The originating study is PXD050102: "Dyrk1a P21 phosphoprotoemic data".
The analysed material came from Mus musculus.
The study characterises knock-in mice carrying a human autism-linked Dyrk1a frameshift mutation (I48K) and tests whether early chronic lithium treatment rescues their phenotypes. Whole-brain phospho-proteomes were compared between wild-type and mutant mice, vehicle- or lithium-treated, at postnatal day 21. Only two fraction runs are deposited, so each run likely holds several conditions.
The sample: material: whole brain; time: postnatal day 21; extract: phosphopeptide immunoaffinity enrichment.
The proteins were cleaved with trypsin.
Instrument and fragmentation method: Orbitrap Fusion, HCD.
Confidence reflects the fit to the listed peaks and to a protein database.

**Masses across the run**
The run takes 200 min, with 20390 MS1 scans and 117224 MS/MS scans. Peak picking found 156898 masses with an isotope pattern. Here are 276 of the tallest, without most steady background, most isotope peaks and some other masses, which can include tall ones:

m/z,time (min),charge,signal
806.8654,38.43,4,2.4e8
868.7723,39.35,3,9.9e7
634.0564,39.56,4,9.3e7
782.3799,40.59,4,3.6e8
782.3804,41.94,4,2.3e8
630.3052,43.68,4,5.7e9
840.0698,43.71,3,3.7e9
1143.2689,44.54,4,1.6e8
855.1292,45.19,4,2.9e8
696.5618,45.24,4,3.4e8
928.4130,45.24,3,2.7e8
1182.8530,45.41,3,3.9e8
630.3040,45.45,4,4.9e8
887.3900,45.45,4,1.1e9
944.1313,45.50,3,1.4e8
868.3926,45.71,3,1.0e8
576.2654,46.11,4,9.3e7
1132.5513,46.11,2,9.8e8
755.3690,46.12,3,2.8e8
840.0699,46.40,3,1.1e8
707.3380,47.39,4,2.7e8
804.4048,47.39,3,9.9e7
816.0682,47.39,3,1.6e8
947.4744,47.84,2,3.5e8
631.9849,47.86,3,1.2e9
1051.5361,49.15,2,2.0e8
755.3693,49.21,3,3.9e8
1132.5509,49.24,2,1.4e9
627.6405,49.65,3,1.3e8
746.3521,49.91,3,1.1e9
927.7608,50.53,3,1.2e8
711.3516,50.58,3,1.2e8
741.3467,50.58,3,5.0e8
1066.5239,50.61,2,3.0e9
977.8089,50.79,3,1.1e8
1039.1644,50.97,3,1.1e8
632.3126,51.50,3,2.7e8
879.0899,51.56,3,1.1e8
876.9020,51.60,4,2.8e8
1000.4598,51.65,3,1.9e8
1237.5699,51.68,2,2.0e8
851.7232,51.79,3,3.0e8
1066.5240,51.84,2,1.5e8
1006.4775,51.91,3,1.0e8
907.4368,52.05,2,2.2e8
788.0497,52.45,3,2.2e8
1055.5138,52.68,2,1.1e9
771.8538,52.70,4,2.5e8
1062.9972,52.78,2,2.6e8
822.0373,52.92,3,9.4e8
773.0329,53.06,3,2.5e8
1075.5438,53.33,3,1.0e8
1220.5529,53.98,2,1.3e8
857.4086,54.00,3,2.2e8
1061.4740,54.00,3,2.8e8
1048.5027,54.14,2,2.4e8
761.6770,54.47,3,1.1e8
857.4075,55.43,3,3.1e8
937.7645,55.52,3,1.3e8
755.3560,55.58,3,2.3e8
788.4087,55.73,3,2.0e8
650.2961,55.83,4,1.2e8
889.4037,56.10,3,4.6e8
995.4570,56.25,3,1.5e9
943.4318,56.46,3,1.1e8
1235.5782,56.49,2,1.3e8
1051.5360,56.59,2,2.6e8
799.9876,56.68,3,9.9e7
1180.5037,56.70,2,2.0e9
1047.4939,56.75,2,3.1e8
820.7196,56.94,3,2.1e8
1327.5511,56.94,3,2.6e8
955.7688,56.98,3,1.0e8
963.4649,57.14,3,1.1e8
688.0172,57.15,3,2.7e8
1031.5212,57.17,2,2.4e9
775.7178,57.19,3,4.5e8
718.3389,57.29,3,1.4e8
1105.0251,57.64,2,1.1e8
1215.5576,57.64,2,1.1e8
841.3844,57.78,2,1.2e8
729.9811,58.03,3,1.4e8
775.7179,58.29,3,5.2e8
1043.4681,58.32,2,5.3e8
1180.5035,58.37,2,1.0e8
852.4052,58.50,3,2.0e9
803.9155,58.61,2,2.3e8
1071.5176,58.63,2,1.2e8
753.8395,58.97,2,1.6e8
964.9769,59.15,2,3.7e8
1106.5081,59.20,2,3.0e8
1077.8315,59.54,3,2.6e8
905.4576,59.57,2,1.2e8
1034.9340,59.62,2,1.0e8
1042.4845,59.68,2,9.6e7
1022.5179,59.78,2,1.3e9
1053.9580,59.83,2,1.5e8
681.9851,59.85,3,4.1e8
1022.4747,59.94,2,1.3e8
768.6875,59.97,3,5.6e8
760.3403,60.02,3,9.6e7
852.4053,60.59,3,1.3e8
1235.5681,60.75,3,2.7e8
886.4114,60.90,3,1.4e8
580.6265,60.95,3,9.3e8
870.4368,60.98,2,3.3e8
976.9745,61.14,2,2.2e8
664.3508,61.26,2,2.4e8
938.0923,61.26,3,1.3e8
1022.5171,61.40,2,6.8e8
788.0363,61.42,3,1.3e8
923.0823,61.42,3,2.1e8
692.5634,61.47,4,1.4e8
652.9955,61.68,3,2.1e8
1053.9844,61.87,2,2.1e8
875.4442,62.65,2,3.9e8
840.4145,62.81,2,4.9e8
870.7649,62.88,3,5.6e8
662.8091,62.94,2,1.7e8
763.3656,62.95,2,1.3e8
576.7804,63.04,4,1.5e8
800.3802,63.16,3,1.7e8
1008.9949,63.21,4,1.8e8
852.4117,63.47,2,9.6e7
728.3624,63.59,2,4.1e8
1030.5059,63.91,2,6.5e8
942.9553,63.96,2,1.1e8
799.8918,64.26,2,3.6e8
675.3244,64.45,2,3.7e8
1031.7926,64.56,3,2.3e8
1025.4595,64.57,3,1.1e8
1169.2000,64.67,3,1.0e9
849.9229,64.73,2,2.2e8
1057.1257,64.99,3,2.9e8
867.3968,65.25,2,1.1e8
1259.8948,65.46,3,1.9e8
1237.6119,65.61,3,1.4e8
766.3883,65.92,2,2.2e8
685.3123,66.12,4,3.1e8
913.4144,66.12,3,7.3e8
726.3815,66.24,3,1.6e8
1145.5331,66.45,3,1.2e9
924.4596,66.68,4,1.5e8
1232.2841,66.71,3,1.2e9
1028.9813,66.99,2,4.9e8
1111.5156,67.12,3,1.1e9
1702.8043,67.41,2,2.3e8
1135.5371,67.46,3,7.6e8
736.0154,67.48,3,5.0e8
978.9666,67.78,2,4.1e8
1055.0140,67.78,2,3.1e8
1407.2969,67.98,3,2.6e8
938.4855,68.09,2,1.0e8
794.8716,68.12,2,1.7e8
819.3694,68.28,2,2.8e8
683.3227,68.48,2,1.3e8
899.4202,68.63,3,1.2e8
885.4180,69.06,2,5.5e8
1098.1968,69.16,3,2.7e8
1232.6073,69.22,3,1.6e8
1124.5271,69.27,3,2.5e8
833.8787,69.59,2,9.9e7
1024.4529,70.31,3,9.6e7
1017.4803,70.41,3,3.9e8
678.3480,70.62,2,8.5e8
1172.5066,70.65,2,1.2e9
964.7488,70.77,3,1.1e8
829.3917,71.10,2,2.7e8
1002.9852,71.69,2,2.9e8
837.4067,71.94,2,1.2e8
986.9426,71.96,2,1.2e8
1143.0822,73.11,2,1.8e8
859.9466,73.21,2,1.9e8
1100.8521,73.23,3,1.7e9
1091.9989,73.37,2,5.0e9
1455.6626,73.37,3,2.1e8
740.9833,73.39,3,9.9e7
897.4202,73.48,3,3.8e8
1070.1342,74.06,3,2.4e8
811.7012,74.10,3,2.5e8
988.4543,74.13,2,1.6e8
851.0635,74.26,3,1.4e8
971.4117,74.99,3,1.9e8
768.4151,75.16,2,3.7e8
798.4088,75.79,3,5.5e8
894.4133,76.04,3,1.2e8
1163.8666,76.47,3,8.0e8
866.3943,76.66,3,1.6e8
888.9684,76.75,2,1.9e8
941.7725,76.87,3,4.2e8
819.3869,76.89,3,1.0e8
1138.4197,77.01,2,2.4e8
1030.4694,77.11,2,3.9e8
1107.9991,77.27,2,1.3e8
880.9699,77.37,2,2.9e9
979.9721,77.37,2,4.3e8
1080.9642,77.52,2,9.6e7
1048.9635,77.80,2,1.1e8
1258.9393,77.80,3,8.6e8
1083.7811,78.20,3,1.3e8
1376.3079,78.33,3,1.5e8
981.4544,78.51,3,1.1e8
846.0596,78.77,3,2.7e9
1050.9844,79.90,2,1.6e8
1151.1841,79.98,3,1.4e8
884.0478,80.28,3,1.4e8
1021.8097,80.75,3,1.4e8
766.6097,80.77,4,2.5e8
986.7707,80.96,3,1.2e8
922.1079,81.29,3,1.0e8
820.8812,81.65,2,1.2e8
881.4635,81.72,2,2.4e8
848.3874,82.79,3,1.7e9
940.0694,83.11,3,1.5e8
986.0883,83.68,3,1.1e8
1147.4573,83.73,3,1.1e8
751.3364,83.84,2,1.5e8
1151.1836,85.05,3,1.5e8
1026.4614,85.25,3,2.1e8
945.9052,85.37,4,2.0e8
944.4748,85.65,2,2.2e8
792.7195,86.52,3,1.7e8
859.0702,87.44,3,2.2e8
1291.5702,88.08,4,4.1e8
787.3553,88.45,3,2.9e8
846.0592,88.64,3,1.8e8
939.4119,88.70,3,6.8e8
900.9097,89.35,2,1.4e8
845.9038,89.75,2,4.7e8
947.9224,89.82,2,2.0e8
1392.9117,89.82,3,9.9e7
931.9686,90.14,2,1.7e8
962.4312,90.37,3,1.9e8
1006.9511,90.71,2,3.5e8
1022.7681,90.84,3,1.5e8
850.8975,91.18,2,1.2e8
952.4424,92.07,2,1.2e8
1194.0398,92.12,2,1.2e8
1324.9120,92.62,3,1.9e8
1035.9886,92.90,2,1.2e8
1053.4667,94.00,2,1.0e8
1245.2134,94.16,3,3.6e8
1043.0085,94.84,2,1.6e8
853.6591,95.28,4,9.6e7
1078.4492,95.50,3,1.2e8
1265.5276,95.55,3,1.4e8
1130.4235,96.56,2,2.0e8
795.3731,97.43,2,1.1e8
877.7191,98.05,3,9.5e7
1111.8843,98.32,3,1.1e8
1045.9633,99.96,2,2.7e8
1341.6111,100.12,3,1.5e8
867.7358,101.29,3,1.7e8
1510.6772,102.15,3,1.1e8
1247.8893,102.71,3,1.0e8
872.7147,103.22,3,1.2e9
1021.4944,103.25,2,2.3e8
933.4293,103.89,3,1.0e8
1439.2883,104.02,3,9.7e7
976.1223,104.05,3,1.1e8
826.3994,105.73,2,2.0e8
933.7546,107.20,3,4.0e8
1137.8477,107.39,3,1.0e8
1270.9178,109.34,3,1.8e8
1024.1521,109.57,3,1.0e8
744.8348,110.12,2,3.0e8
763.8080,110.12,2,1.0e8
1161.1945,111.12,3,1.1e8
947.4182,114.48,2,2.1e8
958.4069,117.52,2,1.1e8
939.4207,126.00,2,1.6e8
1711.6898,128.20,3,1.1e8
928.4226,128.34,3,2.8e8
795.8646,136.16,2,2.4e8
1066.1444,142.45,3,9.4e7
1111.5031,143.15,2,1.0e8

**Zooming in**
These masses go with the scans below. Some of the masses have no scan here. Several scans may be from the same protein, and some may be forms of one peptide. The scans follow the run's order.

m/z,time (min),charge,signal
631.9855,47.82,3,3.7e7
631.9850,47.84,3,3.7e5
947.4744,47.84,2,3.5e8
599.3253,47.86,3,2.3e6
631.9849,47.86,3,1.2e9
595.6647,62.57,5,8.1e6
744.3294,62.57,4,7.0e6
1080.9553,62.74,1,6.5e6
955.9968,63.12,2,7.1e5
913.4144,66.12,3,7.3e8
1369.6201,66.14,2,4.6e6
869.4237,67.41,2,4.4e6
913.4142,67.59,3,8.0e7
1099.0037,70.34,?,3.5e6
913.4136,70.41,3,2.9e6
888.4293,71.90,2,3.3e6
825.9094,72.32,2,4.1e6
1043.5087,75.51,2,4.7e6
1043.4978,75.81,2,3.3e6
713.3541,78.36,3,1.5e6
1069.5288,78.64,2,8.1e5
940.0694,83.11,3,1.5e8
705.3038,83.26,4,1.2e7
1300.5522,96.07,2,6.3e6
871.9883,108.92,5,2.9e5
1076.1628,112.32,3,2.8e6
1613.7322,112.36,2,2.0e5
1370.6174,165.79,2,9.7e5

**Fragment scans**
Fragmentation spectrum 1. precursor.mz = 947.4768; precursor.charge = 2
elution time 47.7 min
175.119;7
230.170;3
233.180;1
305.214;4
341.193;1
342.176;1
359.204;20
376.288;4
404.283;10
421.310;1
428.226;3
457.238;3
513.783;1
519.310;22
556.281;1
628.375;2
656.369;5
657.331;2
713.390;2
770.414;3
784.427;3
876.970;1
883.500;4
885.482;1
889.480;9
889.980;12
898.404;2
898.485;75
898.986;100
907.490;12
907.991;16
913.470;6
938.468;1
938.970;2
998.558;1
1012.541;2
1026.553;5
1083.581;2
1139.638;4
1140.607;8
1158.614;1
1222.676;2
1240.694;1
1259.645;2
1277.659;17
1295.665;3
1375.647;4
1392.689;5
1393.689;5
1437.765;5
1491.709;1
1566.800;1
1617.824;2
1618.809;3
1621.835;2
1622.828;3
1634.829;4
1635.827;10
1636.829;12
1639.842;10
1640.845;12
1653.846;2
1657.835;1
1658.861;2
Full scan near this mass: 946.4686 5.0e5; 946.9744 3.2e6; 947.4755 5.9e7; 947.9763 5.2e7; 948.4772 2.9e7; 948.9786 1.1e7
Interpreted peaks: 175.119: y(1) +R, 359.204: y(3) +PS, 1375.647: y(12), 404.283: b(1) +(+304.21)-V, 519.310: b(2) +D, 656.369: b(3) +H, 713.390: b(4) +G, 784.427: b(5) +A, 913.470: b(6) +E, 1026.553: b(7) +I, 513.783: b(7)(2+), 1139.638: b(8) +I, 1240.694: b(9) +T, 341.193: y(3)-H2O, 342.176: y(3)-NH3, 428.226: y(4)-H3PO4, 556.281: y(5)-H3PO4, 657.331: y(6)-H3PO4, 770.414: y(7)-H3PO4, 883.500: y(8)-H3PO4, 1012.541: y(9)-H3PO4, 1083.581: y(10)-H3PO4, 1140.607: y(11)-H3PO4, 1277.659: y(12)-H3PO4, 1392.689: y(13)-H3PO4, 1222.676: b(9)-H2O, 1437.765: b(11)-H3PO4, 376.288: a(1), 628.375: a(3), 998.558: a(7), 898.485: prec-H3PO4(2+), 938.468: prec-H2O(2+), 305.214: intact tag, 898.986: prec-H3PO4(2+) isotope, 938.970: prec-H2O(2+) isotope, 1393.689: y(13)-H3PO4 isotope
Best hit: (+304.21)-VDHGAEIITQS(+79.97)PSR (0.99)
From: Microtubule-associated protein 2 (Map2, P20357)

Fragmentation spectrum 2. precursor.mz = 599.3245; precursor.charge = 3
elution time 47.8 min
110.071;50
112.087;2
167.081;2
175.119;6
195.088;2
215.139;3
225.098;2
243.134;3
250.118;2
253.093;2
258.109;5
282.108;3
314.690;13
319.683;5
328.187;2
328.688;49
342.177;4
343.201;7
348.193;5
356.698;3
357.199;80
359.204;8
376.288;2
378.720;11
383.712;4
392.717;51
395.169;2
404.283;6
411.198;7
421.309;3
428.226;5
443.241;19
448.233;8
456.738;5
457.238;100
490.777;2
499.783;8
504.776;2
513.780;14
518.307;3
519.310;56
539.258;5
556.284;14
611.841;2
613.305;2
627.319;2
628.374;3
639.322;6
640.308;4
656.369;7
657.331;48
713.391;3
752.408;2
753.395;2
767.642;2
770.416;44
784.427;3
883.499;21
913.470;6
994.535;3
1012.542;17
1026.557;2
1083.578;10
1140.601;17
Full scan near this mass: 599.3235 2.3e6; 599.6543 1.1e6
Compared with scan 1, the neutral mass is about 97.99 Da lighter. Recurring here: that scan's b(3), b(4), b(5), b(6), b(7), b(7)(2+), y(1) and y(3).
Interpreted peaks: 175.119: y(1) +R, 359.204: y(3) +PS, 428.226: y(4) +S(-18.01), 556.284: y(5) +Q, 657.331: y(6) +T, 770.416: y(7) +I, 883.499: y(8) +I, 1012.542: y(9) +E, 1083.578: y(10) +A, 1140.601: y(11) +G, 404.283: b(1) +(+304.21)-V, 519.310: b(2) +D, 656.369: b(3) +H, 328.688: b(3)(2+), 713.391: b(4) +G, 357.199: b(4)(2+), 784.427: b(5) +A, 392.717: b(5)(2+), 913.470: b(6) +E, 457.238: b(6)(2+), 1026.557: b(7) +I, 513.780: b(7)(2+), 342.177: y(3)-NH3, 411.198: y(4)-NH3, 539.258: y(5)-NH3, 640.308: y(6)-NH3, 752.408: y(7)-H2O, 753.395: y(7)-NH3, 994.535: y(9)-H2O, 319.683: b(3)-H2O(2+), 348.193: b(4)-H2O(2+), 383.712: b(5)-H2O(2+), 448.233: b(6)-H2O(2+), 504.776: b(7)-H2O(2+), 611.841: b(9)-H2O(2+), 376.288: a(1), 628.374: a(3), 167.081: int(S(-18.01)P), 195.088: int(HG), 215.139: int(IT), 225.098: int(DH-CO), 243.134: int(EI), 253.093: int(DH), 258.109: int(GAE), 395.169: int(HGAE), 110.071: imm. H, 112.087: imm. R-NH3
Best hit: (+304.21)-VDHGAEIITQS(-18.01)PSR (0.90)
From: Microtubule-associated protein 2 (Map2, P20357)

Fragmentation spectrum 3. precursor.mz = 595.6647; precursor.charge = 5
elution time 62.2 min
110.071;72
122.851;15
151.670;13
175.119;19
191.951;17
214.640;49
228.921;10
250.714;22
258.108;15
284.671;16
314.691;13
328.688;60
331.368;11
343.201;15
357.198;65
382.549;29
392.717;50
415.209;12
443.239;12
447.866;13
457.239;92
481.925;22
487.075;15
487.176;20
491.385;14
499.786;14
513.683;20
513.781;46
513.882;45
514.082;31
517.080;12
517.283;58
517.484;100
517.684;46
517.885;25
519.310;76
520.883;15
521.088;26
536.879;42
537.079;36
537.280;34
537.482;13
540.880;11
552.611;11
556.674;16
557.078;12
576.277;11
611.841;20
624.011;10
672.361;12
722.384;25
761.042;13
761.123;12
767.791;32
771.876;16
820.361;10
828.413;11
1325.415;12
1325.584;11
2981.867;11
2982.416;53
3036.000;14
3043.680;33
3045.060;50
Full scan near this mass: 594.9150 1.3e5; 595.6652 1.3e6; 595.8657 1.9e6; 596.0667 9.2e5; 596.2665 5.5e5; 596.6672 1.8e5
Interpreted peaks: 175.119: y(1) +R, 214.640: y(3)(2+) +PR, 519.310: b(2) +(+304.21)-VD, 328.688: b(3)(2+) +H, 357.198: b(4)(2+) +G, 392.717: b(5)(2+) +A, 457.239: b(6)(2+) +E, 513.781: b(7)(2+) +I, 284.671: y(5)-H3PO4(2+), 611.841: b(9)-H3PO4(2+), 258.108: int(GAE), 110.071: imm. H
Best hit: (+304.21)-VDHGAEIIT(+79.97)QS(+79.97)PS(+79.97)RSSVAS(+79.97)PRR (0.25); alternatively (+304.21)-VDHGAEIIT(+79.97)QS(+79.97)PSRS(+79.97)SVAS(+79.97)PRR (0.25); alternatively (+304.21)-VDHGAEIIT(+79.97)QS(+79.97)PSRSS(+79.97)VAS(+79.97)PRR (0.10); alternatively (+304.21)-VDHGAEIIT(+79.97)QSPS(+79.97)RS(+79.97)SVAS(+79.97)PRR (0.10)
From: Microtubule-associated protein 2 (Map2, P20357), if the peptide is right

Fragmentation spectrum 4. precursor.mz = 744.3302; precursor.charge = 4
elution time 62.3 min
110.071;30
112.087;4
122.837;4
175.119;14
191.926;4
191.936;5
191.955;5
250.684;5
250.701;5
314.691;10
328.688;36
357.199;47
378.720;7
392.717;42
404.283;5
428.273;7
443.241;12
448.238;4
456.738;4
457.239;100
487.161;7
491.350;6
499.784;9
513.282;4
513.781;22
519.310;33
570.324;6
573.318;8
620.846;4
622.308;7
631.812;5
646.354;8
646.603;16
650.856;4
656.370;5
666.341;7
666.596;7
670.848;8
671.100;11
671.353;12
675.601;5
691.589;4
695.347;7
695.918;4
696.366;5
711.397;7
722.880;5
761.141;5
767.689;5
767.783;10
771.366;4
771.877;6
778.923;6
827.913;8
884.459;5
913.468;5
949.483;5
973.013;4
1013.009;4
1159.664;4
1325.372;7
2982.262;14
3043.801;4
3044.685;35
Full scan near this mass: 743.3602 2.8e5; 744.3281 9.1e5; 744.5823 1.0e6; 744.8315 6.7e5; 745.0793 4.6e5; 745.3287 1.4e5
Interpreted peaks: 175.119: y(1) +R, 428.273: y(3) +PR, 404.283: b(1) +(+304.21)-V, 519.310: b(2) +D, 656.370: b(3) +H, 328.688: b(3)(2+), 357.199: b(4)(2+) +G, 392.717: b(5)(2+) +A, 913.468: b(6) +E, 457.239: b(6)(2+), 513.781: b(7)(2+) +I, 570.324: b(8)(2+) +I, 620.846: b(9)(2+) +T, 448.238: b(6)-H2O(2+), 110.071: imm. H, 112.087: imm. R-NH3
Best hit: (+304.21)-VDHGAEIITQS(+79.97)PSRS(+79.97)S(+79.97)VAS(+79.97)PRR (0.25); alternatively (+304.21)-VDHGAEIITQS(+79.97)PS(+79.97)RS(+79.97)SVAS(+79.97)PRR (0.25); alternatively (+304.21)-VDHGAEIITQS(+79.97)PS(+79.97)RSS(+79.97)VAS(+79.97)PRR (0.20); alternatively (+304.21)-VDHGAEIITQSPS(+79.97)RS(+79.97)S(+79.97)VAS(+79.97)PRR (0.10)
From: Microtubule-associated protein 2 (Map2, P20357)

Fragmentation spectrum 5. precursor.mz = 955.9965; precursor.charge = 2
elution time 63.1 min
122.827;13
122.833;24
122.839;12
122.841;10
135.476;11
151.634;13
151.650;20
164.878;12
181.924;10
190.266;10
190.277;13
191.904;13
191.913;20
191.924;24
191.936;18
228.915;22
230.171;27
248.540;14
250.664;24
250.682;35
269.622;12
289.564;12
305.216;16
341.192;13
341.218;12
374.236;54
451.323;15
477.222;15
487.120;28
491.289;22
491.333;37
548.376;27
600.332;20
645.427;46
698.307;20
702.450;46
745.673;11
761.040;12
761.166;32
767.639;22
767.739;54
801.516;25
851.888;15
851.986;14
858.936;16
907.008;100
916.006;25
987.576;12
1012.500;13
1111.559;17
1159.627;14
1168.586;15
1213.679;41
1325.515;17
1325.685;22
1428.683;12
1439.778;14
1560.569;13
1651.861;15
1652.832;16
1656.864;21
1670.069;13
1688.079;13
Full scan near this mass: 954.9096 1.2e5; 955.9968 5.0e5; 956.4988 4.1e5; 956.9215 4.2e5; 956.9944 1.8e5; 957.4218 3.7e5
Interpreted peaks: 451.323: y(1) +K(+304.21), 548.376: y(2) +P, 645.427: y(3) +P, 702.450: y(4) +G, 801.516: y(5) +V, 987.576: y(7) +GE, 1213.679: y(9) +PE, 1439.778: y(11) +PE, 698.307: b(3) +(+304.21)-S(+79.97)PE, 1325.685: y(10)-NH3, 600.332: b(3)-H3PO4, 1012.500: b(7)-H3PO4, 1111.559: b(8)-H3PO4, 1168.586: b(9)-H3PO4, 907.008: prec-H3PO4(2+), 305.216: intact tag
Best hit: (+304.21)-S(+79.97)PEPEGEVGPPK(+304.21) (0.99)
From: Interferon regulatory factor 2-binding protein 2 (Irf2bp2, E9Q1P8)

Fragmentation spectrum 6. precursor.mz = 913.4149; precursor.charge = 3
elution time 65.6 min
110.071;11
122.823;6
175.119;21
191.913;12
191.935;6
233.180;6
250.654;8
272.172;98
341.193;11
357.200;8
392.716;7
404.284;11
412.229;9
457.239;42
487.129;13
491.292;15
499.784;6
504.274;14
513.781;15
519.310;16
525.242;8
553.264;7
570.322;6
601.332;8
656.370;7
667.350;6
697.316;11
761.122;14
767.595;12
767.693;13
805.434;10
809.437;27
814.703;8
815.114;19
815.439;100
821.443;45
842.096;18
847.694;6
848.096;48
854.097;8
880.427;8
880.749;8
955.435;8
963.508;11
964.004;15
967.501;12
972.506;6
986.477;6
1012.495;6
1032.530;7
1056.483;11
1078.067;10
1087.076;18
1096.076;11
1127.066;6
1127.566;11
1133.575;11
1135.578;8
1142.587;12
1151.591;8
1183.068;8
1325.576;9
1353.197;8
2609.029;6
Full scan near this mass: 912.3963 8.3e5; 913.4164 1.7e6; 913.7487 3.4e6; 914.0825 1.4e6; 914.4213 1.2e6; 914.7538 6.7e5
Interpreted peaks: 175.119: y(1) +R, 272.172: y(2) +P, 404.284: b(1) +(+304.21)-V, 519.310: b(2) +D, 656.370: b(3) +H, 357.200: b(4)(2+) +G, 392.716: b(5)(2+) +A, 457.239: b(6)(2+) +E, 513.781: b(7)(2+) +I, 570.322: b(8)(2+) +I, 341.193: y(3)-H3PO4, 412.229: y(4)-H3PO4, 553.264: y(10)-H3PO4(2+), 1056.483: b(16)-H2O(2+), 880.749: prec-H3PO4(3+), 110.071: imm. H
Best hit: (+304.21)-VDHGAEIITQS(+79.97)PS(+79.97)RSSVAS(+79.97)PR (0.35); alternatively (+304.21)-VDHGAEIITQS(+79.97)PSRS(+79.97)SVAS(+79.97)PR (0.25); alternatively (+304.21)-VDHGAEIITQS(+79.97)PSRSS(+79.97)VAS(+79.97)PR (0.20)
From: Microtubule-associated protein 2 (Map2, P20357), if the peptide is right

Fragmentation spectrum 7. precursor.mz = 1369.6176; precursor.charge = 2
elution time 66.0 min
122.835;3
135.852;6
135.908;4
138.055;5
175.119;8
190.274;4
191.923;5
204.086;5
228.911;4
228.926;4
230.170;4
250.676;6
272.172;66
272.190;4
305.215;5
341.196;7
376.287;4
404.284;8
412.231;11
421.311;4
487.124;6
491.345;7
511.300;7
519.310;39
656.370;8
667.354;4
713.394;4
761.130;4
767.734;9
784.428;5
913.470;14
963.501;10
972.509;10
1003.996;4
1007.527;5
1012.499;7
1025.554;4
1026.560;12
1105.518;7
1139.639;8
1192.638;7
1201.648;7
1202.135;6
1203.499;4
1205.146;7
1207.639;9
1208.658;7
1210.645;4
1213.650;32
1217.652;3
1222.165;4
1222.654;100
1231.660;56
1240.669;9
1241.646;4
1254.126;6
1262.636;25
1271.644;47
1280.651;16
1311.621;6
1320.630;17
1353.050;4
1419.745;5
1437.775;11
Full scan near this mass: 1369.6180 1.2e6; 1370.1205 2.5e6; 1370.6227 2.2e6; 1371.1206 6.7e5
Interpreted peaks: 175.119: y(1) +R, 272.172: y(2) +P, 1203.499: y(10), 404.284: b(1) +(+304.21)-V, 519.310: b(2) +D, 656.370: b(3) +H, 713.394: b(4) +G, 784.428: b(5) +A, 913.470: b(6) +E, 1026.560: b(7) +I, 1139.639: b(8) +I, 341.196: y(3)-H3PO4, 412.231: y(4)-H3PO4, 511.300: y(5)-H3PO4, 1105.518: y(10)-H3PO4, 1437.775: b(11)-H3PO4, 376.287: a(1), 1320.630: prec-H3PO4(2+), 305.215: intact tag
Best hit: (+304.21)-VDHGAEIITQS(+79.97)PSRSS(+79.97)VAS(+79.97)PR (0.35); alternatively (+304.21)-VDHGAEIITQS(+79.97)PS(+79.97)RSSVAS(+79.97)PR (0.30); alternatively (+304.21)-VDHGAEIITQS(+79.97)PSRS(+79.97)SVAS(+79.97)PR (0.25)
From: Microtubule-associated protein 2 (Map2, P20357)

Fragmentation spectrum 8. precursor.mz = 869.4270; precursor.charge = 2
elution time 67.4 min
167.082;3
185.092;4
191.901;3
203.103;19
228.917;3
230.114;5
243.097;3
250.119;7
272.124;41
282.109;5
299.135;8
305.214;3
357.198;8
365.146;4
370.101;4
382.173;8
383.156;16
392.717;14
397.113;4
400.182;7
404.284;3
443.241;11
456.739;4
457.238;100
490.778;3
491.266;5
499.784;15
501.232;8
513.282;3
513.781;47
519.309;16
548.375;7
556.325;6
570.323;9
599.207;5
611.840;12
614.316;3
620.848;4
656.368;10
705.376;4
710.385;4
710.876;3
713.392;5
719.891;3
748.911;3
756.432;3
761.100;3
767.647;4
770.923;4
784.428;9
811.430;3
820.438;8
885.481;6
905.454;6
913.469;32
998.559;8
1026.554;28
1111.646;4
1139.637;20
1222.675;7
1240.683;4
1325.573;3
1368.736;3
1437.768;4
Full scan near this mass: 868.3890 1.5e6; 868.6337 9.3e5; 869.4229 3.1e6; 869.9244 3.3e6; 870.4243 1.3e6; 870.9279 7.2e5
Relative to scan 1, the neutral mass is about 156.10 Da lighter. Shared peaks include that scan's b(3), b(4), b(5), b(6), b(7), b(7)(2+), b(8) and b(9). Moved by the same mass: scan 1's y(3) to 203.103 (y(2) here).
Interpreted peaks: 203.103: y(2) +PS, 370.101: y(3) +S(+79.97), 599.207: y(5) +TQ, 404.284: b(1) +(+304.21)-V, 519.309: b(2) +D, 656.368: b(3) +H, 713.392: b(4) +G, 784.428: b(5) +A, 913.469: b(6) +E, 457.238: b(6)(2+), 1026.554: b(7) +I, 513.781: b(7)(2+), 1139.637: b(8) +I, 570.323: b(8)(2+), 1240.683: b(9) +T, 620.848: b(9)(2+), 1368.736: b(10) +Q, 185.092: y(2)-H2O, 272.124: y(3)-H3PO4, 400.182: y(4)-H3PO4, 501.232: y(5)-H3PO4, 614.316: y(6)-H3PO4, 1222.675: b(9)-H2O, 611.840: b(9)-H2O(2+), 1437.768: b(11)-H3PO4, 756.432: a(5), 885.481: a(6), 998.559: a(7), 1111.646: a(8), 820.438: prec-H3PO4(2+), 230.114: int(TQ), 397.113: int(TQS(+79.97)), 305.214: intact tag
Best hit: (+304.21)-VDHGAEIITQS(+79.97)PS (0.99)
From: Microtubule-associated protein 2 (Map2, P20357)

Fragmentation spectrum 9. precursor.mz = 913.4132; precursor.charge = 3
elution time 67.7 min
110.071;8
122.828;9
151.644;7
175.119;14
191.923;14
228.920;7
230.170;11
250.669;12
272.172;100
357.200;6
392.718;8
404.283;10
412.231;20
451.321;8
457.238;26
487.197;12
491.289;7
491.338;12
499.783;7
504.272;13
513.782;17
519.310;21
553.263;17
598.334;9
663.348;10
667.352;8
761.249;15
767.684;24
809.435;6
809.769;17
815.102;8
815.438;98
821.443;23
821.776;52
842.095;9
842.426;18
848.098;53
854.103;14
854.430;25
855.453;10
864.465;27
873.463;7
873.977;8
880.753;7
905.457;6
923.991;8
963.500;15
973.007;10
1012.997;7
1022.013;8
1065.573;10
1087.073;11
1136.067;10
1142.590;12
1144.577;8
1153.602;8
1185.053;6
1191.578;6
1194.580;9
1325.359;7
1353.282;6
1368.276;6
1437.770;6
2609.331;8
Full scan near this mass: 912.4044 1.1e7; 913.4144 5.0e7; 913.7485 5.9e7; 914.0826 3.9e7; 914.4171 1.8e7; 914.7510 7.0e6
Interpreted peaks: 175.119: y(1) +R, 272.172: y(2) +P, 404.283: b(1) +(+304.21)-V, 519.310: b(2) +D, 357.200: b(4)(2+) +HG, 392.718: b(5)(2+) +A, 457.238: b(6)(2+) +E, 513.782: b(7)(2+) +I, 412.231: y(4)-H3PO4, 598.334: y(6)-H3PO4, 553.263: y(10)-H3PO4(2+), 1437.770: b(11)-H3PO4, 1185.053: b(19)-H3PO4(2+), 880.753: prec-H3PO4(3+), 110.071: imm. H
Best hit: (+304.21)-VDHGAEIITQS(+79.97)PS(+79.97)RSSVAS(+79.97)PR (0.45); alternatively (+304.21)-VDHGAEIITQS(+79.97)PSRS(+79.97)SVAS(+79.97)PR (0.40)
From: Microtubule-associated protein 2 (Map2, P20357)

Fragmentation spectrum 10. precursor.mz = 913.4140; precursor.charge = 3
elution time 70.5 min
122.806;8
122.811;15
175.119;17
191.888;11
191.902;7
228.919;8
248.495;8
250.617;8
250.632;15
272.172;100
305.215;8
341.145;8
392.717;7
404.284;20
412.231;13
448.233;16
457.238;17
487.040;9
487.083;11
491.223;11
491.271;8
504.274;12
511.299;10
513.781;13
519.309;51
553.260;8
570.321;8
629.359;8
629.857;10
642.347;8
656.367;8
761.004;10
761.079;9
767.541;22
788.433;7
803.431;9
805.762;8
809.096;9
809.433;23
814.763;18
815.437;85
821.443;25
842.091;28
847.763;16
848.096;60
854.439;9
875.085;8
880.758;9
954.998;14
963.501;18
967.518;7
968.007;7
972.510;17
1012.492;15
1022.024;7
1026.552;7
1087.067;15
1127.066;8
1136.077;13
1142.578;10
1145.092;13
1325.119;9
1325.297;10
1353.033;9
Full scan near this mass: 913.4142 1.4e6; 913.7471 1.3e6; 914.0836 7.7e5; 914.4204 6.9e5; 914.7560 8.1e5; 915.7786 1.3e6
Interpreted peaks: 175.119: y(1) +R, 272.172: y(2) +P, 404.284: b(1) +(+304.21)-V, 519.309: b(2) +D, 656.367: b(3) +H, 392.717: b(5)(2+) +GA, 457.238: b(6)(2+) +E, 1026.552: b(7) +I, 513.781: b(7)(2+), 570.321: b(8)(2+) +I, 412.231: y(4)-H3PO4, 511.299: y(5)-H3PO4, 553.260: y(10)-H3PO4(2+), 448.233: b(6)-H2O(2+), 880.758: prec-H3PO4(3+), 305.215: intact tag
Best hit: (+304.21)-VDHGAEIITQS(+79.97)PS(+79.97)RSSVAS(+79.97)PR (0.35); alternatively (+304.21)-VDHGAEIITQS(+79.97)PSRS(+79.97)SVAS(+79.97)PR (0.25); alternatively (+304.21)-VDHGAEIITQS(+79.97)PSRSS(+79.97)VAS(+79.97)PR (0.25)
From: Microtubule-associated protein 2 (Map2, P20357)

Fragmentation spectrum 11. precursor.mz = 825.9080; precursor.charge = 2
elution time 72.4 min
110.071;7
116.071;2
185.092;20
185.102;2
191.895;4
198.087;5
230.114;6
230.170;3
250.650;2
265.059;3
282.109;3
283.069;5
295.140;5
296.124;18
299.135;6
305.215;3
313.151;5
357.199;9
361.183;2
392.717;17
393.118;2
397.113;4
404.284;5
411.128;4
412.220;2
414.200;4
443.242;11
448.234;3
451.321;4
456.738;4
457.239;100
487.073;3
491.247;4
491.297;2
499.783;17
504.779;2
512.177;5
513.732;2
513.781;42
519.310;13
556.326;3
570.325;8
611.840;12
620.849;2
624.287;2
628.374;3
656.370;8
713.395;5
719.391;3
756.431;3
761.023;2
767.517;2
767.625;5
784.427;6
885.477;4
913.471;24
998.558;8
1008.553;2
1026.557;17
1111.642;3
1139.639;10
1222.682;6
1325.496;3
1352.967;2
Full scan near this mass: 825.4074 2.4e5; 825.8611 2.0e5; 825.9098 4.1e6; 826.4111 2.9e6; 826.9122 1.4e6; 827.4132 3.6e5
Compared with scan 8, the neutral mass is about 87.04 Da lighter. The peaks in common include that scan's b(5), b(6), b(6)(2+), b(7), b(7)(2+), b(8), b(8)(2+) and b(9)(2+). Shifted by that mass: scan 8's y(3) to 283.069 (y(2) here), y(5) to 512.177 (y(4) here).
Interpreted peaks: 116.071: y(1) +P, 283.069: y(2) +S(+79.97), 411.128: y(3) +Q, 512.177: y(4) +T, 404.284: b(1) +(+304.21)-V, 519.310: b(2) +D, 656.370: b(3) +H, 713.395: b(4) +G, 784.427: b(5) +A, 913.471: b(6) +E, 457.239: b(6)(2+), 1026.557: b(7) +I, 513.781: b(7)(2+), 1139.639: b(8) +I, 570.325: b(8)(2+), 620.849: b(9)(2+) +T, 185.092: y(2)-H3PO4, 265.059: y(2)-H2O, 313.151: y(3)-H3PO4, 393.118: y(3)-H2O, 414.200: y(4)-H3PO4, 448.234: b(6)-H2O(2+), 1008.553: b(7)-H2O, 504.779: b(7)-H2O(2+), 1222.682: b(9)-H2O, 611.840: b(9)-H2O(2+), 719.391: b(11)-H3PO4(2+), 628.374: a(3), 756.431: a(5), 885.477: a(6), 998.558: a(7), 1111.642: a(8), 230.114: int(TQ), 397.113: int(TQS(+79.97)), 110.071: imm. H, 305.215: intact tag
Best hit: (+304.21)-VDHGAEIITQS(+79.97)P (0.99)
From: Microtubule-associated protein 2 (Map2, P20357)

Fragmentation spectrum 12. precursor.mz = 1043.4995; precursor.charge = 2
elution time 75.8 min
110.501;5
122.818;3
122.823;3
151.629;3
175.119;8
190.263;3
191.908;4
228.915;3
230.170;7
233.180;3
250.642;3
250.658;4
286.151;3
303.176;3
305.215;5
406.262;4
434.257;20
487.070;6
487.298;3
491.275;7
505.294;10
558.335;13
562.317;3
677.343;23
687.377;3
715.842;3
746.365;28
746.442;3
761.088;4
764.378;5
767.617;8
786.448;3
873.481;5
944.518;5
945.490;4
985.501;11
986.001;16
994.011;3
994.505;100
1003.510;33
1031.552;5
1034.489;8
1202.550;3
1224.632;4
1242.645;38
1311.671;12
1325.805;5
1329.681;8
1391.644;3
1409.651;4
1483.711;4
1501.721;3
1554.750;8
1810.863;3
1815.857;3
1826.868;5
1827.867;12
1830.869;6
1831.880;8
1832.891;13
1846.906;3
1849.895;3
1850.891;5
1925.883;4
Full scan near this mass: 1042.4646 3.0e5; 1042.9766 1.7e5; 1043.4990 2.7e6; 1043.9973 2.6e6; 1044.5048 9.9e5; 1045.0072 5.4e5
Interpreted peaks: 175.119: y(1) +R, 303.176: y(2) +Q, 487.298: y(4) +AL, 558.335: y(5) +A, 687.377: y(6) +E, 786.448: y(7) +V, 873.481: y(8) +S, 944.518: y(9) +A, 1031.552: y(10) +S, 1242.645: y(12) +PN, 1409.651: y(13) +S(+79.97), 434.257: b(1) +(+304.21)-E, 505.294: b(2) +A, 562.317: b(3) +G, 677.343: b(4) +D, 286.151: y(2)-NH3, 1224.632: y(12)-H2O, 1311.671: y(13)-H3PO4, 1391.644: y(13)-H2O, 1483.711: y(15)-H3PO4, 1554.750: y(16)-H3PO4, 746.365: b(5)-H3PO4, 1202.550: b(10)-H3PO4, 1501.721: b(13)-H3PO4, 406.262: a(1), 994.505: prec-H3PO4(2+), 1034.489: prec-H2O(2+), 305.215: intact tag
Best hit: (+304.21)-EAGDS(+79.97)PNSASVEAALQR (0.98)
From: Integrator complex assembly factor BRAT1 (Brat1, Q8C3R1)

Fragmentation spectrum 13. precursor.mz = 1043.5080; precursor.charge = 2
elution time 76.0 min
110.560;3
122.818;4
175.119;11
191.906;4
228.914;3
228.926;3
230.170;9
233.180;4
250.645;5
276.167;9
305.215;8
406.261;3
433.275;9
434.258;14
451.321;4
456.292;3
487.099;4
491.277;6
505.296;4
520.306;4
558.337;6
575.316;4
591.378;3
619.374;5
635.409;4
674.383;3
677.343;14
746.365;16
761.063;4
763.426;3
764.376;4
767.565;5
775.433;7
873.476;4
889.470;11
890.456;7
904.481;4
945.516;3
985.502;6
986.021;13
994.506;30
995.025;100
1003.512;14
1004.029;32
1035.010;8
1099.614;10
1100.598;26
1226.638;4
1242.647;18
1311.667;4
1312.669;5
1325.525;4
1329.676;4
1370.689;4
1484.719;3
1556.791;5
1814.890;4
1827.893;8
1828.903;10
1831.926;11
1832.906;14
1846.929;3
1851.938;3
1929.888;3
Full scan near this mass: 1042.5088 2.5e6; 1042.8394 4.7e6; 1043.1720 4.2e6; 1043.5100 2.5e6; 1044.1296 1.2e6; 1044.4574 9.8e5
The same precursor as scan 12 and at about the same time. The peaks in common include scan 12's b(1), b(2), b(4), y(1), y(5), y(8) and y(12).
Interpreted peaks: 175.119: y(1) +R, 558.337: y(5), 873.476: y(8) +SVE, 1242.647: y(12), 434.258: b(1) +(+304.21)-E, 505.296: b(2) +A, 677.343: b(4) +GD, 1311.667: y(13)-H3PO4, 746.365: b(5)-H3PO4, 406.261: a(1), 994.506: prec-H3PO4(2+), 305.215: intact tag, 1312.669: y(13)-H3PO4 isotope
Best hit: (+304.21)-EAGDS(+79.97)PNSASVEAALQR (0.80); alternatively (+304.21)-EAGDSPNS(+79.97)ASVEAALQR (0.05)
From: Integrator complex assembly factor BRAT1 (Brat1, Q8C3R1)

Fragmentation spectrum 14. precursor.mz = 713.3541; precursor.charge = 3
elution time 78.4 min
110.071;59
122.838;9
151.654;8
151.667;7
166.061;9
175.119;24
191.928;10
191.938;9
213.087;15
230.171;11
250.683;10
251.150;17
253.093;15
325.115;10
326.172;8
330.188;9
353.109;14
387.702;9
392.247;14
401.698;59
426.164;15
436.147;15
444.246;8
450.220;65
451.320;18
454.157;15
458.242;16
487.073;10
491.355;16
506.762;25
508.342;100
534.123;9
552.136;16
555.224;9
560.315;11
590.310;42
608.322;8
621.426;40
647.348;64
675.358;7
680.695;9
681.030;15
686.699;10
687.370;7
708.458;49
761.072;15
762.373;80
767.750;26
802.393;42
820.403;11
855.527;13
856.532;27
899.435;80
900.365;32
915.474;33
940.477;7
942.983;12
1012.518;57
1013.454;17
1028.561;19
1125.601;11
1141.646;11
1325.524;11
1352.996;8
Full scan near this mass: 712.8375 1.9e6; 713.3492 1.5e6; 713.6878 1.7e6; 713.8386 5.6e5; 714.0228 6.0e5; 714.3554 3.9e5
Interpreted peaks: 175.119: y(1) +R, 560.315: y(6), 647.348: y(7) +S, 762.373: y(8) +D, 899.435: y(9) +H, 450.220: y(9)(2+), 1012.518: y(10) +L, 506.762: y(10)(2+), 1125.601: y(11) +I, 392.247: b(1) +(+304.21)-S, 900.365: b(5), 1013.454: b(6) +L, 590.310: b(3)-H3PO4, 687.370: b(4)-H3PO4, 802.393: b(5)-H3PO4, 915.474: b(6)-H3PO4, 1028.561: b(7)-H3PO4, 1141.646: b(8)-H3PO4, 680.695: prec-H3PO4(3+), 213.087: int(PD), 251.150: int(LH), 253.093: int(HD), 326.172: int(PDL), 110.071: imm. H, 681.030: prec-H3PO4(3+) isotope
Best hit: (+304.21)-SES(+79.97)PDLILHDSGVSAAR (0.98)
From: Transcription factor Sp9 (Sp9, Q64HY3)

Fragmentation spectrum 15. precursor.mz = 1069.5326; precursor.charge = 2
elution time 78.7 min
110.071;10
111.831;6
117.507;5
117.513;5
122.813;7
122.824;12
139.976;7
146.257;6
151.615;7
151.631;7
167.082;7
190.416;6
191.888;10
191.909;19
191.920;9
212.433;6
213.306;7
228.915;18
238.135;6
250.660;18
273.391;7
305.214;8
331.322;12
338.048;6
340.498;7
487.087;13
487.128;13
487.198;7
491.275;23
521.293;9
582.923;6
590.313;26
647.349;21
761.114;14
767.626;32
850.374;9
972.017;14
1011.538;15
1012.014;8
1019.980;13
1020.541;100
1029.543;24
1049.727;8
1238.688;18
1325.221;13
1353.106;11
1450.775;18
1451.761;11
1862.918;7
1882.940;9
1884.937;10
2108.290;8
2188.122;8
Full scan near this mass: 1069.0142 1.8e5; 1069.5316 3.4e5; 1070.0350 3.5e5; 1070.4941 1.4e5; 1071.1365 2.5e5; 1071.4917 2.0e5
Interpreted peaks: 647.349: y(7), 1238.688: y(12), 1450.775: y(14) +PD, 521.293: b(2) +(+304.21)-SE, 590.313: b(3)-H3PO4, 1020.541: prec-H3PO4(2+), 110.071: imm. H, 305.214: intact tag
Best hit: (+304.21)-SES(+79.97)PDLILHDSGVSAAR (0.85)
From: Transcription factor Sp9 (Sp9, Q64HY3)

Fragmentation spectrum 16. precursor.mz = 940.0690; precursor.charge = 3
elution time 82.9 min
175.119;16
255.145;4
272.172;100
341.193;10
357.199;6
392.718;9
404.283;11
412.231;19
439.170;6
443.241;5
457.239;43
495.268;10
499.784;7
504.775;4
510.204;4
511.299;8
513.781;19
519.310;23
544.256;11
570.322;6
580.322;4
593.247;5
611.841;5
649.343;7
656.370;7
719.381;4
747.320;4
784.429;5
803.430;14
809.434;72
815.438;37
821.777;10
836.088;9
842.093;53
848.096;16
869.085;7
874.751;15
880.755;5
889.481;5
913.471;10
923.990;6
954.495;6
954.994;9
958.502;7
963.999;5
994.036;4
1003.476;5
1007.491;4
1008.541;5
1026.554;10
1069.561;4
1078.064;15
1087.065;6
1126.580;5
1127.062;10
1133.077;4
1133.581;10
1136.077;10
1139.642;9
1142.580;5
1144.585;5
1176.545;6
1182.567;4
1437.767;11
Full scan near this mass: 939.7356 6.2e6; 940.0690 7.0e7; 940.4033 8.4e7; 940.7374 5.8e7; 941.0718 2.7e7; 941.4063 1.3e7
Interpreted peaks: 175.119: y(1) +R, 272.172: y(2) +P, 439.170: y(3) +S(+79.97), 510.204: y(4) +A, 404.283: b(1) +(+304.21)-V, 519.310: b(2) +D, 656.370: b(3) +H, 357.199: b(4)(2+) +G, 784.429: b(5) +A, 392.718: b(5)(2+), 913.471: b(6) +E, 457.239: b(6)(2+), 1026.554: b(7) +I, 513.781: b(7)(2+), 1139.642: b(8) +I, 570.322: b(8)(2+), 255.145: y(2)-NH3, 341.193: y(3)-H3PO4, 412.231: y(4)-H3PO4, 511.299: y(5)-H3PO4, 593.247: y(10)-H3PO4(2+), 1008.541: b(7)-H2O, 504.775: b(7)-H2O(2+), 611.841: b(9)-H2O(2+), 1437.767: b(11)-H3PO4, 719.381: b(11)-H3PO4(2+), 889.481: b(14)-H3PO4(2+)
Best hit: (+304.21)-VDHGAEIITQS(+79.97)PSRS(+79.97)S(+79.97)VAS(+79.97)PR (0.35); alternatively (+304.21)-VDHGAEIIT(+79.97)QSPSRS(+79.97)S(+79.97)VAS(+79.97)PR (0.20); alternatively (+304.21)-VDHGAEIITQS(+79.97)PS(+79.97)RS(+79.97)SVAS(+79.97)PR (0.10); alternatively (+304.21)-VDHGAEIITQS(+79.97)PS(+79.97)RSS(+79.97)VAS(+79.97)PR (0.10)
From: Microtubule-associated protein 2 (Map2, P20357), if the peptide is right

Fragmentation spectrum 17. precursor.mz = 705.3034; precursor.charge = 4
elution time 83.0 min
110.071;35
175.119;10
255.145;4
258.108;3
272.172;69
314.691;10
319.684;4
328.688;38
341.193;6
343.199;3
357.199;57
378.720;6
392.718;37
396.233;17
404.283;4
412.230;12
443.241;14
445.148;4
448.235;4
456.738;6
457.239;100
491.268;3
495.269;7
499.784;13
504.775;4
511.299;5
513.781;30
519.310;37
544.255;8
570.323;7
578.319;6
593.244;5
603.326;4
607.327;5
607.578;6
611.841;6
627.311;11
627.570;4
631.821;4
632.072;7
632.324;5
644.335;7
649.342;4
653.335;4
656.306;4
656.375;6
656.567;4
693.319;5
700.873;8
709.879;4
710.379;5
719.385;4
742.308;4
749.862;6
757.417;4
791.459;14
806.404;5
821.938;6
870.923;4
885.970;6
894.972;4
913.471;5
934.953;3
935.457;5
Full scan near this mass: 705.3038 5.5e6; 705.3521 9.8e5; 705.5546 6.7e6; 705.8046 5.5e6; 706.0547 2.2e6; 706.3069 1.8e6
Interpreted peaks: 175.119: y(1) +R, 272.172: y(2) +P, 404.283: b(1) +(+304.21)-V, 519.310: b(2) +D, 656.375: b(3) +H, 328.688: b(3)(2+), 357.199: b(4)(2+) +G, 392.718: b(5)(2+) +A, 913.471: b(6) +E, 457.239: b(6)(2+), 513.781: b(7)(2+) +I, 570.323: b(8)(2+) +I, 255.145: y(2)-NH3, 341.193: y(3)-H3PO4, 412.230: y(4)-H3PO4, 511.299: y(5)-H3PO4, 593.244: y(10)-H3PO4(2+), 319.684: b(3)-H2O(2+), 448.235: b(6)-H2O(2+), 504.775: b(7)-H2O(2+), 611.841: b(9)-H2O(2+), 719.385: b(11)-H3PO4(2+), 258.108: int(GAE), 343.199: int(ITQ), 110.071: imm. H
Best hit: (+304.21)-VDHGAEIITQS(+79.97)PSRS(+79.97)S(+79.97)VAS(+79.97)PR (0.20); alternatively (+304.21)-VDHGAEIITQS(+79.97)PS(+79.97)RSS(+79.97)VAS(+79.97)PR (0.15); alternatively (+304.21)-VDHGAEIITQS(+79.97)PS(+79.97)RS(+79.97)SVAS(+79.97)PR (0.15); alternatively (+304.21)-VDHGAEIIT(+79.97)QSPSRS(+79.97)S(+79.97)VAS(+79.97)PR (0.15)
From: Microtubule-associated protein 2 (Map2, P20357), if the peptide is right

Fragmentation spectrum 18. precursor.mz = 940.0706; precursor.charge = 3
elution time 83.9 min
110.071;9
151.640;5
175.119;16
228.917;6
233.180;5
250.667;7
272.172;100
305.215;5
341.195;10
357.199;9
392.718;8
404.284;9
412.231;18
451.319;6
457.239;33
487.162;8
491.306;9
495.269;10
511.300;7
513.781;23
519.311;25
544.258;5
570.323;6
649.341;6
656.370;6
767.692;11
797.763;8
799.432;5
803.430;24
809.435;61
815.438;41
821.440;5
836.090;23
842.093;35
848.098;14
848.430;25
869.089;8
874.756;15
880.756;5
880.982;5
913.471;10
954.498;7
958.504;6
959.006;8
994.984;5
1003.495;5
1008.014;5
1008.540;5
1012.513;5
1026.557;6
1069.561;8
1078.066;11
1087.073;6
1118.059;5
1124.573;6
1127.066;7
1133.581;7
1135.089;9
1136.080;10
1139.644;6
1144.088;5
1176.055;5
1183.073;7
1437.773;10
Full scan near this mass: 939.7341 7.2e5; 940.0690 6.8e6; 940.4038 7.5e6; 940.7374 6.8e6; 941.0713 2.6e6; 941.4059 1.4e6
Interpreted peaks: 175.119: y(1) +R, 272.172: y(2) +P, 404.284: b(1) +(+304.21)-V, 519.311: b(2) +D, 656.370: b(3) +H, 357.199: b(4)(2+) +G, 392.718: b(5)(2+) +A, 913.471: b(6) +E, 457.239: b(6)(2+), 1026.557: b(7) +I, 513.781: b(7)(2+), 1139.644: b(8) +I, 570.323: b(8)(2+), 341.195: y(3)-H3PO4, 412.231: y(4)-H3PO4, 511.300: y(5)-H3PO4, 1008.540: b(7)-H2O, 1437.773: b(11)-H3PO4, 110.071: imm. H, 305.215: intact tag
Best hit: (+304.21)-VDHGAEIITQS(+79.97)PS(+79.97)RS(+79.97)SVAS(+79.97)PR (0.25); alternatively (+304.21)-VDHGAEIITQS(+79.97)PS(+79.97)RSS(+79.97)VAS(+79.97)PR (0.25); alternatively (+304.21)-VDHGAEIITQS(+79.97)PSRS(+79.97)S(+79.97)VAS(+79.97)PR (0.25); alternatively (+304.21)-VDHGAEIITQSPS(+79.97)RS(+79.97)S(+79.97)VAS(+79.97)PR (0.10)
From: Microtubule-associated protein 2 (Map2, P20357)

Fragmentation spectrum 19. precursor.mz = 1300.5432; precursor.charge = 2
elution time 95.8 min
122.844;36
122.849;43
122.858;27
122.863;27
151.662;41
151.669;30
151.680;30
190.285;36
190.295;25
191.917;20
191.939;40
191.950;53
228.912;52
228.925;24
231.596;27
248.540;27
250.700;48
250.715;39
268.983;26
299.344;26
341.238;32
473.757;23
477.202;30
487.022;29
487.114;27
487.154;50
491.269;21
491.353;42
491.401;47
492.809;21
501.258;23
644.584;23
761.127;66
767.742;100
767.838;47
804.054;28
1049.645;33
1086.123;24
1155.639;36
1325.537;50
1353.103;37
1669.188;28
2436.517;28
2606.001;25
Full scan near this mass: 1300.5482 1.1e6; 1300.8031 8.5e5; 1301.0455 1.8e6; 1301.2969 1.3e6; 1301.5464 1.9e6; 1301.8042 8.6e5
Interpreted peaks: none
Best hit: no peptide assigned

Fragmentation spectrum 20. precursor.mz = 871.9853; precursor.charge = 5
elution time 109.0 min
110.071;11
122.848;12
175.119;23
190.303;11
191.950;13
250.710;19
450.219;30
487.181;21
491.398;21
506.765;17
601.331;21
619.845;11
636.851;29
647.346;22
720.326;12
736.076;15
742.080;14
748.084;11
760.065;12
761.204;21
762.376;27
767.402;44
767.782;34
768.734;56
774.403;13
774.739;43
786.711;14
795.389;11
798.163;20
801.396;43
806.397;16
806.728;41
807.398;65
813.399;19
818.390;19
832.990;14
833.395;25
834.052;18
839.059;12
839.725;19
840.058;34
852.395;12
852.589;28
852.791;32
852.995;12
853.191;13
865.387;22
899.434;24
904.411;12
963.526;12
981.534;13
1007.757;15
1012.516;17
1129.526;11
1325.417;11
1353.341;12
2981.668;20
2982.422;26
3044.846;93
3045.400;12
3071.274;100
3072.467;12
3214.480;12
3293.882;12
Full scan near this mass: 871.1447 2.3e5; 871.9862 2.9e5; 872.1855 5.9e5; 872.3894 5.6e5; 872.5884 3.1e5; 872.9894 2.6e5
Interpreted peaks: none
Best hit: none found

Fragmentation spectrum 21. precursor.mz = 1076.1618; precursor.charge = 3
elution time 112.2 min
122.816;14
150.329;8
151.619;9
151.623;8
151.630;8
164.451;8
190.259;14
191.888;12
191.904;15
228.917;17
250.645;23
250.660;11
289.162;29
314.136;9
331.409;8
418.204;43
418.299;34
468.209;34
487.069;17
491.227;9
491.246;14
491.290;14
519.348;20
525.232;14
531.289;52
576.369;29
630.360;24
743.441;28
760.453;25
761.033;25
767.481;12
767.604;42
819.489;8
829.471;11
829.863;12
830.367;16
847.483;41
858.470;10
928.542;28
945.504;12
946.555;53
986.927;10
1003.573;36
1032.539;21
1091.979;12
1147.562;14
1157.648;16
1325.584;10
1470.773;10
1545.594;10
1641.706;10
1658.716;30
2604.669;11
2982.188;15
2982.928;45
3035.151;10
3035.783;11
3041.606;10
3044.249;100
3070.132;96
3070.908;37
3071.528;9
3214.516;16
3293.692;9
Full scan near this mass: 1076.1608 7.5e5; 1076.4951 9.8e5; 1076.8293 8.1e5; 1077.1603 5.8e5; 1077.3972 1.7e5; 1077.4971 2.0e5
Interpreted peaks: 289.162: y(2) +NR, 418.204: y(3) +E, 531.289: y(4) +I, 630.360: y(5) +V, 743.441: y(6) +L, 858.470: y(7) +D, 945.504: y(8) +S, 1032.539: y(9) +S, 1147.562: y(10) +D, 418.299: b(1) +(+304.21)-L, 519.348: b(2) +T, 576.369: b(3) +G, 760.453: b(5) +PS, 847.483: b(6) +S, 946.555: b(7) +V, 1003.573: b(8) +G, 1157.648: b(10) +PG, 1470.773: b(13) +PTD, 1658.716: y(15)-H3PO4, 829.863: y(15)-H3PO4(2+), 1091.979: y(21)-H3PO4(2+), 829.471: b(6)-H2O, 928.542: b(7)-H2O, 819.489: a(6), 314.136: int(PTD), 468.209: int(PGPTD), 830.367: y(15)-H3PO4(2+) isotope
Best hit: (+304.21)-LTGPSSVGPGPTDPDS(+79.97)DDDSSDLVIENR (0.99)
From: Partitioning defective 6 homolog alpha (Pard6a, Q9Z101)

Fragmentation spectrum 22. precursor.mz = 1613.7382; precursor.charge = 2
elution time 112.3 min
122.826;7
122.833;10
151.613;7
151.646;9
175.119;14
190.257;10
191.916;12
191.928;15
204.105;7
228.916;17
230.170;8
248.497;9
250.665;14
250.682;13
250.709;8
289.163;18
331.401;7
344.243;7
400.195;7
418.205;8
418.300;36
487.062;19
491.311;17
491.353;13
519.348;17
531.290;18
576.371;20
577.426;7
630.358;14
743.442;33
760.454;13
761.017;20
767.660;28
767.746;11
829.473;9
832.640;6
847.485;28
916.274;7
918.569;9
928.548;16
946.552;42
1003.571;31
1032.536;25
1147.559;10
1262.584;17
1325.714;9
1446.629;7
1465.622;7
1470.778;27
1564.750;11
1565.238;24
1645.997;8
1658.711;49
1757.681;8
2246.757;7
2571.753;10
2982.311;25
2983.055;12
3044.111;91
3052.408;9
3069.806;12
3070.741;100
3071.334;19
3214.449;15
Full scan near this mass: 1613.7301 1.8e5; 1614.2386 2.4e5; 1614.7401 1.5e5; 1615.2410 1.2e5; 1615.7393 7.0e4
Same neutral mass as scan 21, at another charge and at about the same time. Shared peaks include scan 21's b(13), y(2), y(3), y(4), y(5), y(6), y(9) and y(10).
Interpreted peaks: 175.119: y(1) +R, 289.163: y(2) +N, 418.205: y(3) +E, 531.290: y(4) +I, 630.358: y(5) +V, 743.442: y(6) +L, 1032.536: y(9) +SSD, 1147.559: y(10) +D, 1262.584: y(11) +D, 418.300: b(1) +(+304.21)-L, 519.348: b(2) +T, 576.371: b(3) +G, 760.454: b(5) +PS, 847.485: b(6) +S, 946.552: b(7) +V, 1003.571: b(8) +G, 1470.778: b(13), 400.195: y(3)-H2O, 1446.629: y(13)-H3PO4, 1658.711: y(15)-H3PO4, 829.473: b(6)-H2O, 928.548: b(7)-H2O, 491.353: a(2), 1564.750: prec-H3PO4(2+)
Best hit: (+304.21)-LTGPSSVGPGPTDPDS(+79.97)DDDSSDLVIENR (0.99)
From: Partitioning defective 6 homolog alpha (Pard6a, Q9Z101)

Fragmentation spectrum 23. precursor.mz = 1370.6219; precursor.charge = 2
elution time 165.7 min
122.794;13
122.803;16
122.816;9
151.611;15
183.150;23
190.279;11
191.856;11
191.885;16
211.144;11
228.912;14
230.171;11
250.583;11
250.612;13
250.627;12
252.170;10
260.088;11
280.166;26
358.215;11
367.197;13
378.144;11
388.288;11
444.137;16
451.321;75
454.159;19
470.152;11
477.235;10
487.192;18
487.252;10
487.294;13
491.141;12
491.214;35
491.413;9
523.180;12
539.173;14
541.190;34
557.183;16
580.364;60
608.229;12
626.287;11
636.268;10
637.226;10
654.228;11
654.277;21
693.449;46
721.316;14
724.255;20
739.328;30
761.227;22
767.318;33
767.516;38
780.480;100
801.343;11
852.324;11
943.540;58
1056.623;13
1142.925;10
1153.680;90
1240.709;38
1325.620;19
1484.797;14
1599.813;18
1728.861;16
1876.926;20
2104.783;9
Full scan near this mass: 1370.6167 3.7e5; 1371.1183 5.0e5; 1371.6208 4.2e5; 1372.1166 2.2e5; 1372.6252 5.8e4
Interpreted peaks: 451.321: y(1) +K(+304.21), 580.364: y(2) +E, 693.449: y(3) +L, 780.480: y(4) +S, 943.540: y(5) +Y, 1056.623: y(6) +L, 1153.680: y(7) +P, 1240.709: y(8) +S, 1484.797: y(10) +DE, 1599.813: y(11) +D, 1728.861: y(12) +E, 470.152: b(5)-H2O, 557.183: b(6)-H3PO4, 767.318: b(8)-H3PO4, 183.150: int(PI-CO), 211.144: int(PI), 260.088: int(SGD), 358.215: int(PIF), 378.144: int(S(+79.97)PI), 487.252: int(PIFE)
Best hit: (+42.01)-ASGDDS(+79.97)PIFEDDESPLYSLEK(+304.21) (0.75); alternatively (+42.01)-AS(+79.97)GDDSPIFEDDESPLYSLEK(+304.21) (0.10)
From: Fas apoptotic inhibitory molecule 1 (Faim, D3Z3C1)

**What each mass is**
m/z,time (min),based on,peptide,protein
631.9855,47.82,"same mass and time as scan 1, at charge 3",(+304.21)-VDHGAEIITQS(+79.97)PSR,Map2
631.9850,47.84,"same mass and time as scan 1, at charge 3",(+304.21)-VDHGAEIITQS(+79.97)PSR,Map2
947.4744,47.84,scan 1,(+304.21)-VDHGAEIITQS(+79.97)PSR,Map2
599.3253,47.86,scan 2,(+304.21)-VDHGAEIITQS(-18.01)PSR,Map2
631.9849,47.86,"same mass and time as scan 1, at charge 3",(+304.21)-VDHGAEIITQS(+79.97)PSR,Map2
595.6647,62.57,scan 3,(+304.21)-VDHGAEIIT(+79.97)QS(+79.97)PS(+79.97)RSSVAS(+79.97)PRR (only a guess),"Map2, if the peptide is right"
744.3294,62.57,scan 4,(+304.21)-VDHGAEIITQS(+79.97)PSRS(+79.97)S(+79.97)VAS(+79.97)PRR (site uncertain),Map2
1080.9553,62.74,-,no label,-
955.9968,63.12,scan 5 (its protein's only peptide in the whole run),(+304.21)-S(+79.97)PEPEGEVGPPK(+304.21),Irf2bp2 (rests on one peptide)
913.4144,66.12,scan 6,(+304.21)-VDHGAEIITQS(+79.97)PS(+79.97)RSSVAS(+79.97)PR (only a guess),"Map2, if the peptide is right"
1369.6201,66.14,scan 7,(+304.21)-VDHGAEIITQS(+79.97)PSRSS(+79.97)VAS(+79.97)PR (site uncertain),Map2
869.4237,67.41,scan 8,(+304.21)-VDHGAEIITQS(+79.97)PS,Map2
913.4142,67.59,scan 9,(+304.21)-VDHGAEIITQS(+79.97)PS(+79.97)RSSVAS(+79.97)PR (site uncertain),Map2
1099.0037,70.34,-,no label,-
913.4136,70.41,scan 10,(+304.21)-VDHGAEIITQS(+79.97)PS(+79.97)RSSVAS(+79.97)PR (site uncertain),Map2
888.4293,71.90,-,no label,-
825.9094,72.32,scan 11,(+304.21)-VDHGAEIITQS(+79.97)P,Map2
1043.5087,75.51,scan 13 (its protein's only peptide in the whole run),(+304.21)-EAGDS(+79.97)PNSASVEAALQR (site uncertain),Brat1 (rests on one peptide)
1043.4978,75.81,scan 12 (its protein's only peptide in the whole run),(+304.21)-EAGDS(+79.97)PNSASVEAALQR,Brat1 (rests on one peptide)
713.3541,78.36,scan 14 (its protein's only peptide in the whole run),(+304.21)-SES(+79.97)PDLILHDSGVSAAR,Sp9 (rests on one peptide)
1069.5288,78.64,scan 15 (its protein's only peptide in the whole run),(+304.21)-SES(+79.97)PDLILHDSGVSAAR,Sp9 (rests on one peptide)
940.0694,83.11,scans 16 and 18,(+304.21)-VDHGAEIITQS(+79.97)PSRS(+79.97)S(+79.97)VAS(+79.97)PR (only a guess),"Map2, if the peptide is right"
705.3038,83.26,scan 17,(+304.21)-VDHGAEIITQS(+79.97)PSRS(+79.97)S(+79.97)VAS(+79.97)PR (only a guess),"Map2, if the peptide is right"
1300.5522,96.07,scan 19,no label,-
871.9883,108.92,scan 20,no label,-
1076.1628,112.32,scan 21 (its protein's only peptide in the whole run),(+304.21)-LTGPSSVGPGPTDPDS(+79.97)DDDSSDLVIENR,Pard6a (rests on one peptide)
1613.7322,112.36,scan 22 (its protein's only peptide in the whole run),(+304.21)-LTGPSSVGPGPTDPDS(+79.97)DDDSSDLVIENR,Pard6a (rests on one peptide)
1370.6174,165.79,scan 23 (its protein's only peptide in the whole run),(+42.01)-ASGDDS(+79.97)PIFEDDESPLYSLEK(+304.21) (site uncertain),Faim (rests on one peptide)

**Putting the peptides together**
- Scans 1, 2, 4, 7, 8, 9, 10, 11 and 18: 5 peptides of Microtubule-associated protein 2 (Map2, P20357). These scans cover residues 1773-1794 of its 1828 residues. Scans 3, 6, 16 and 17 may belong here too.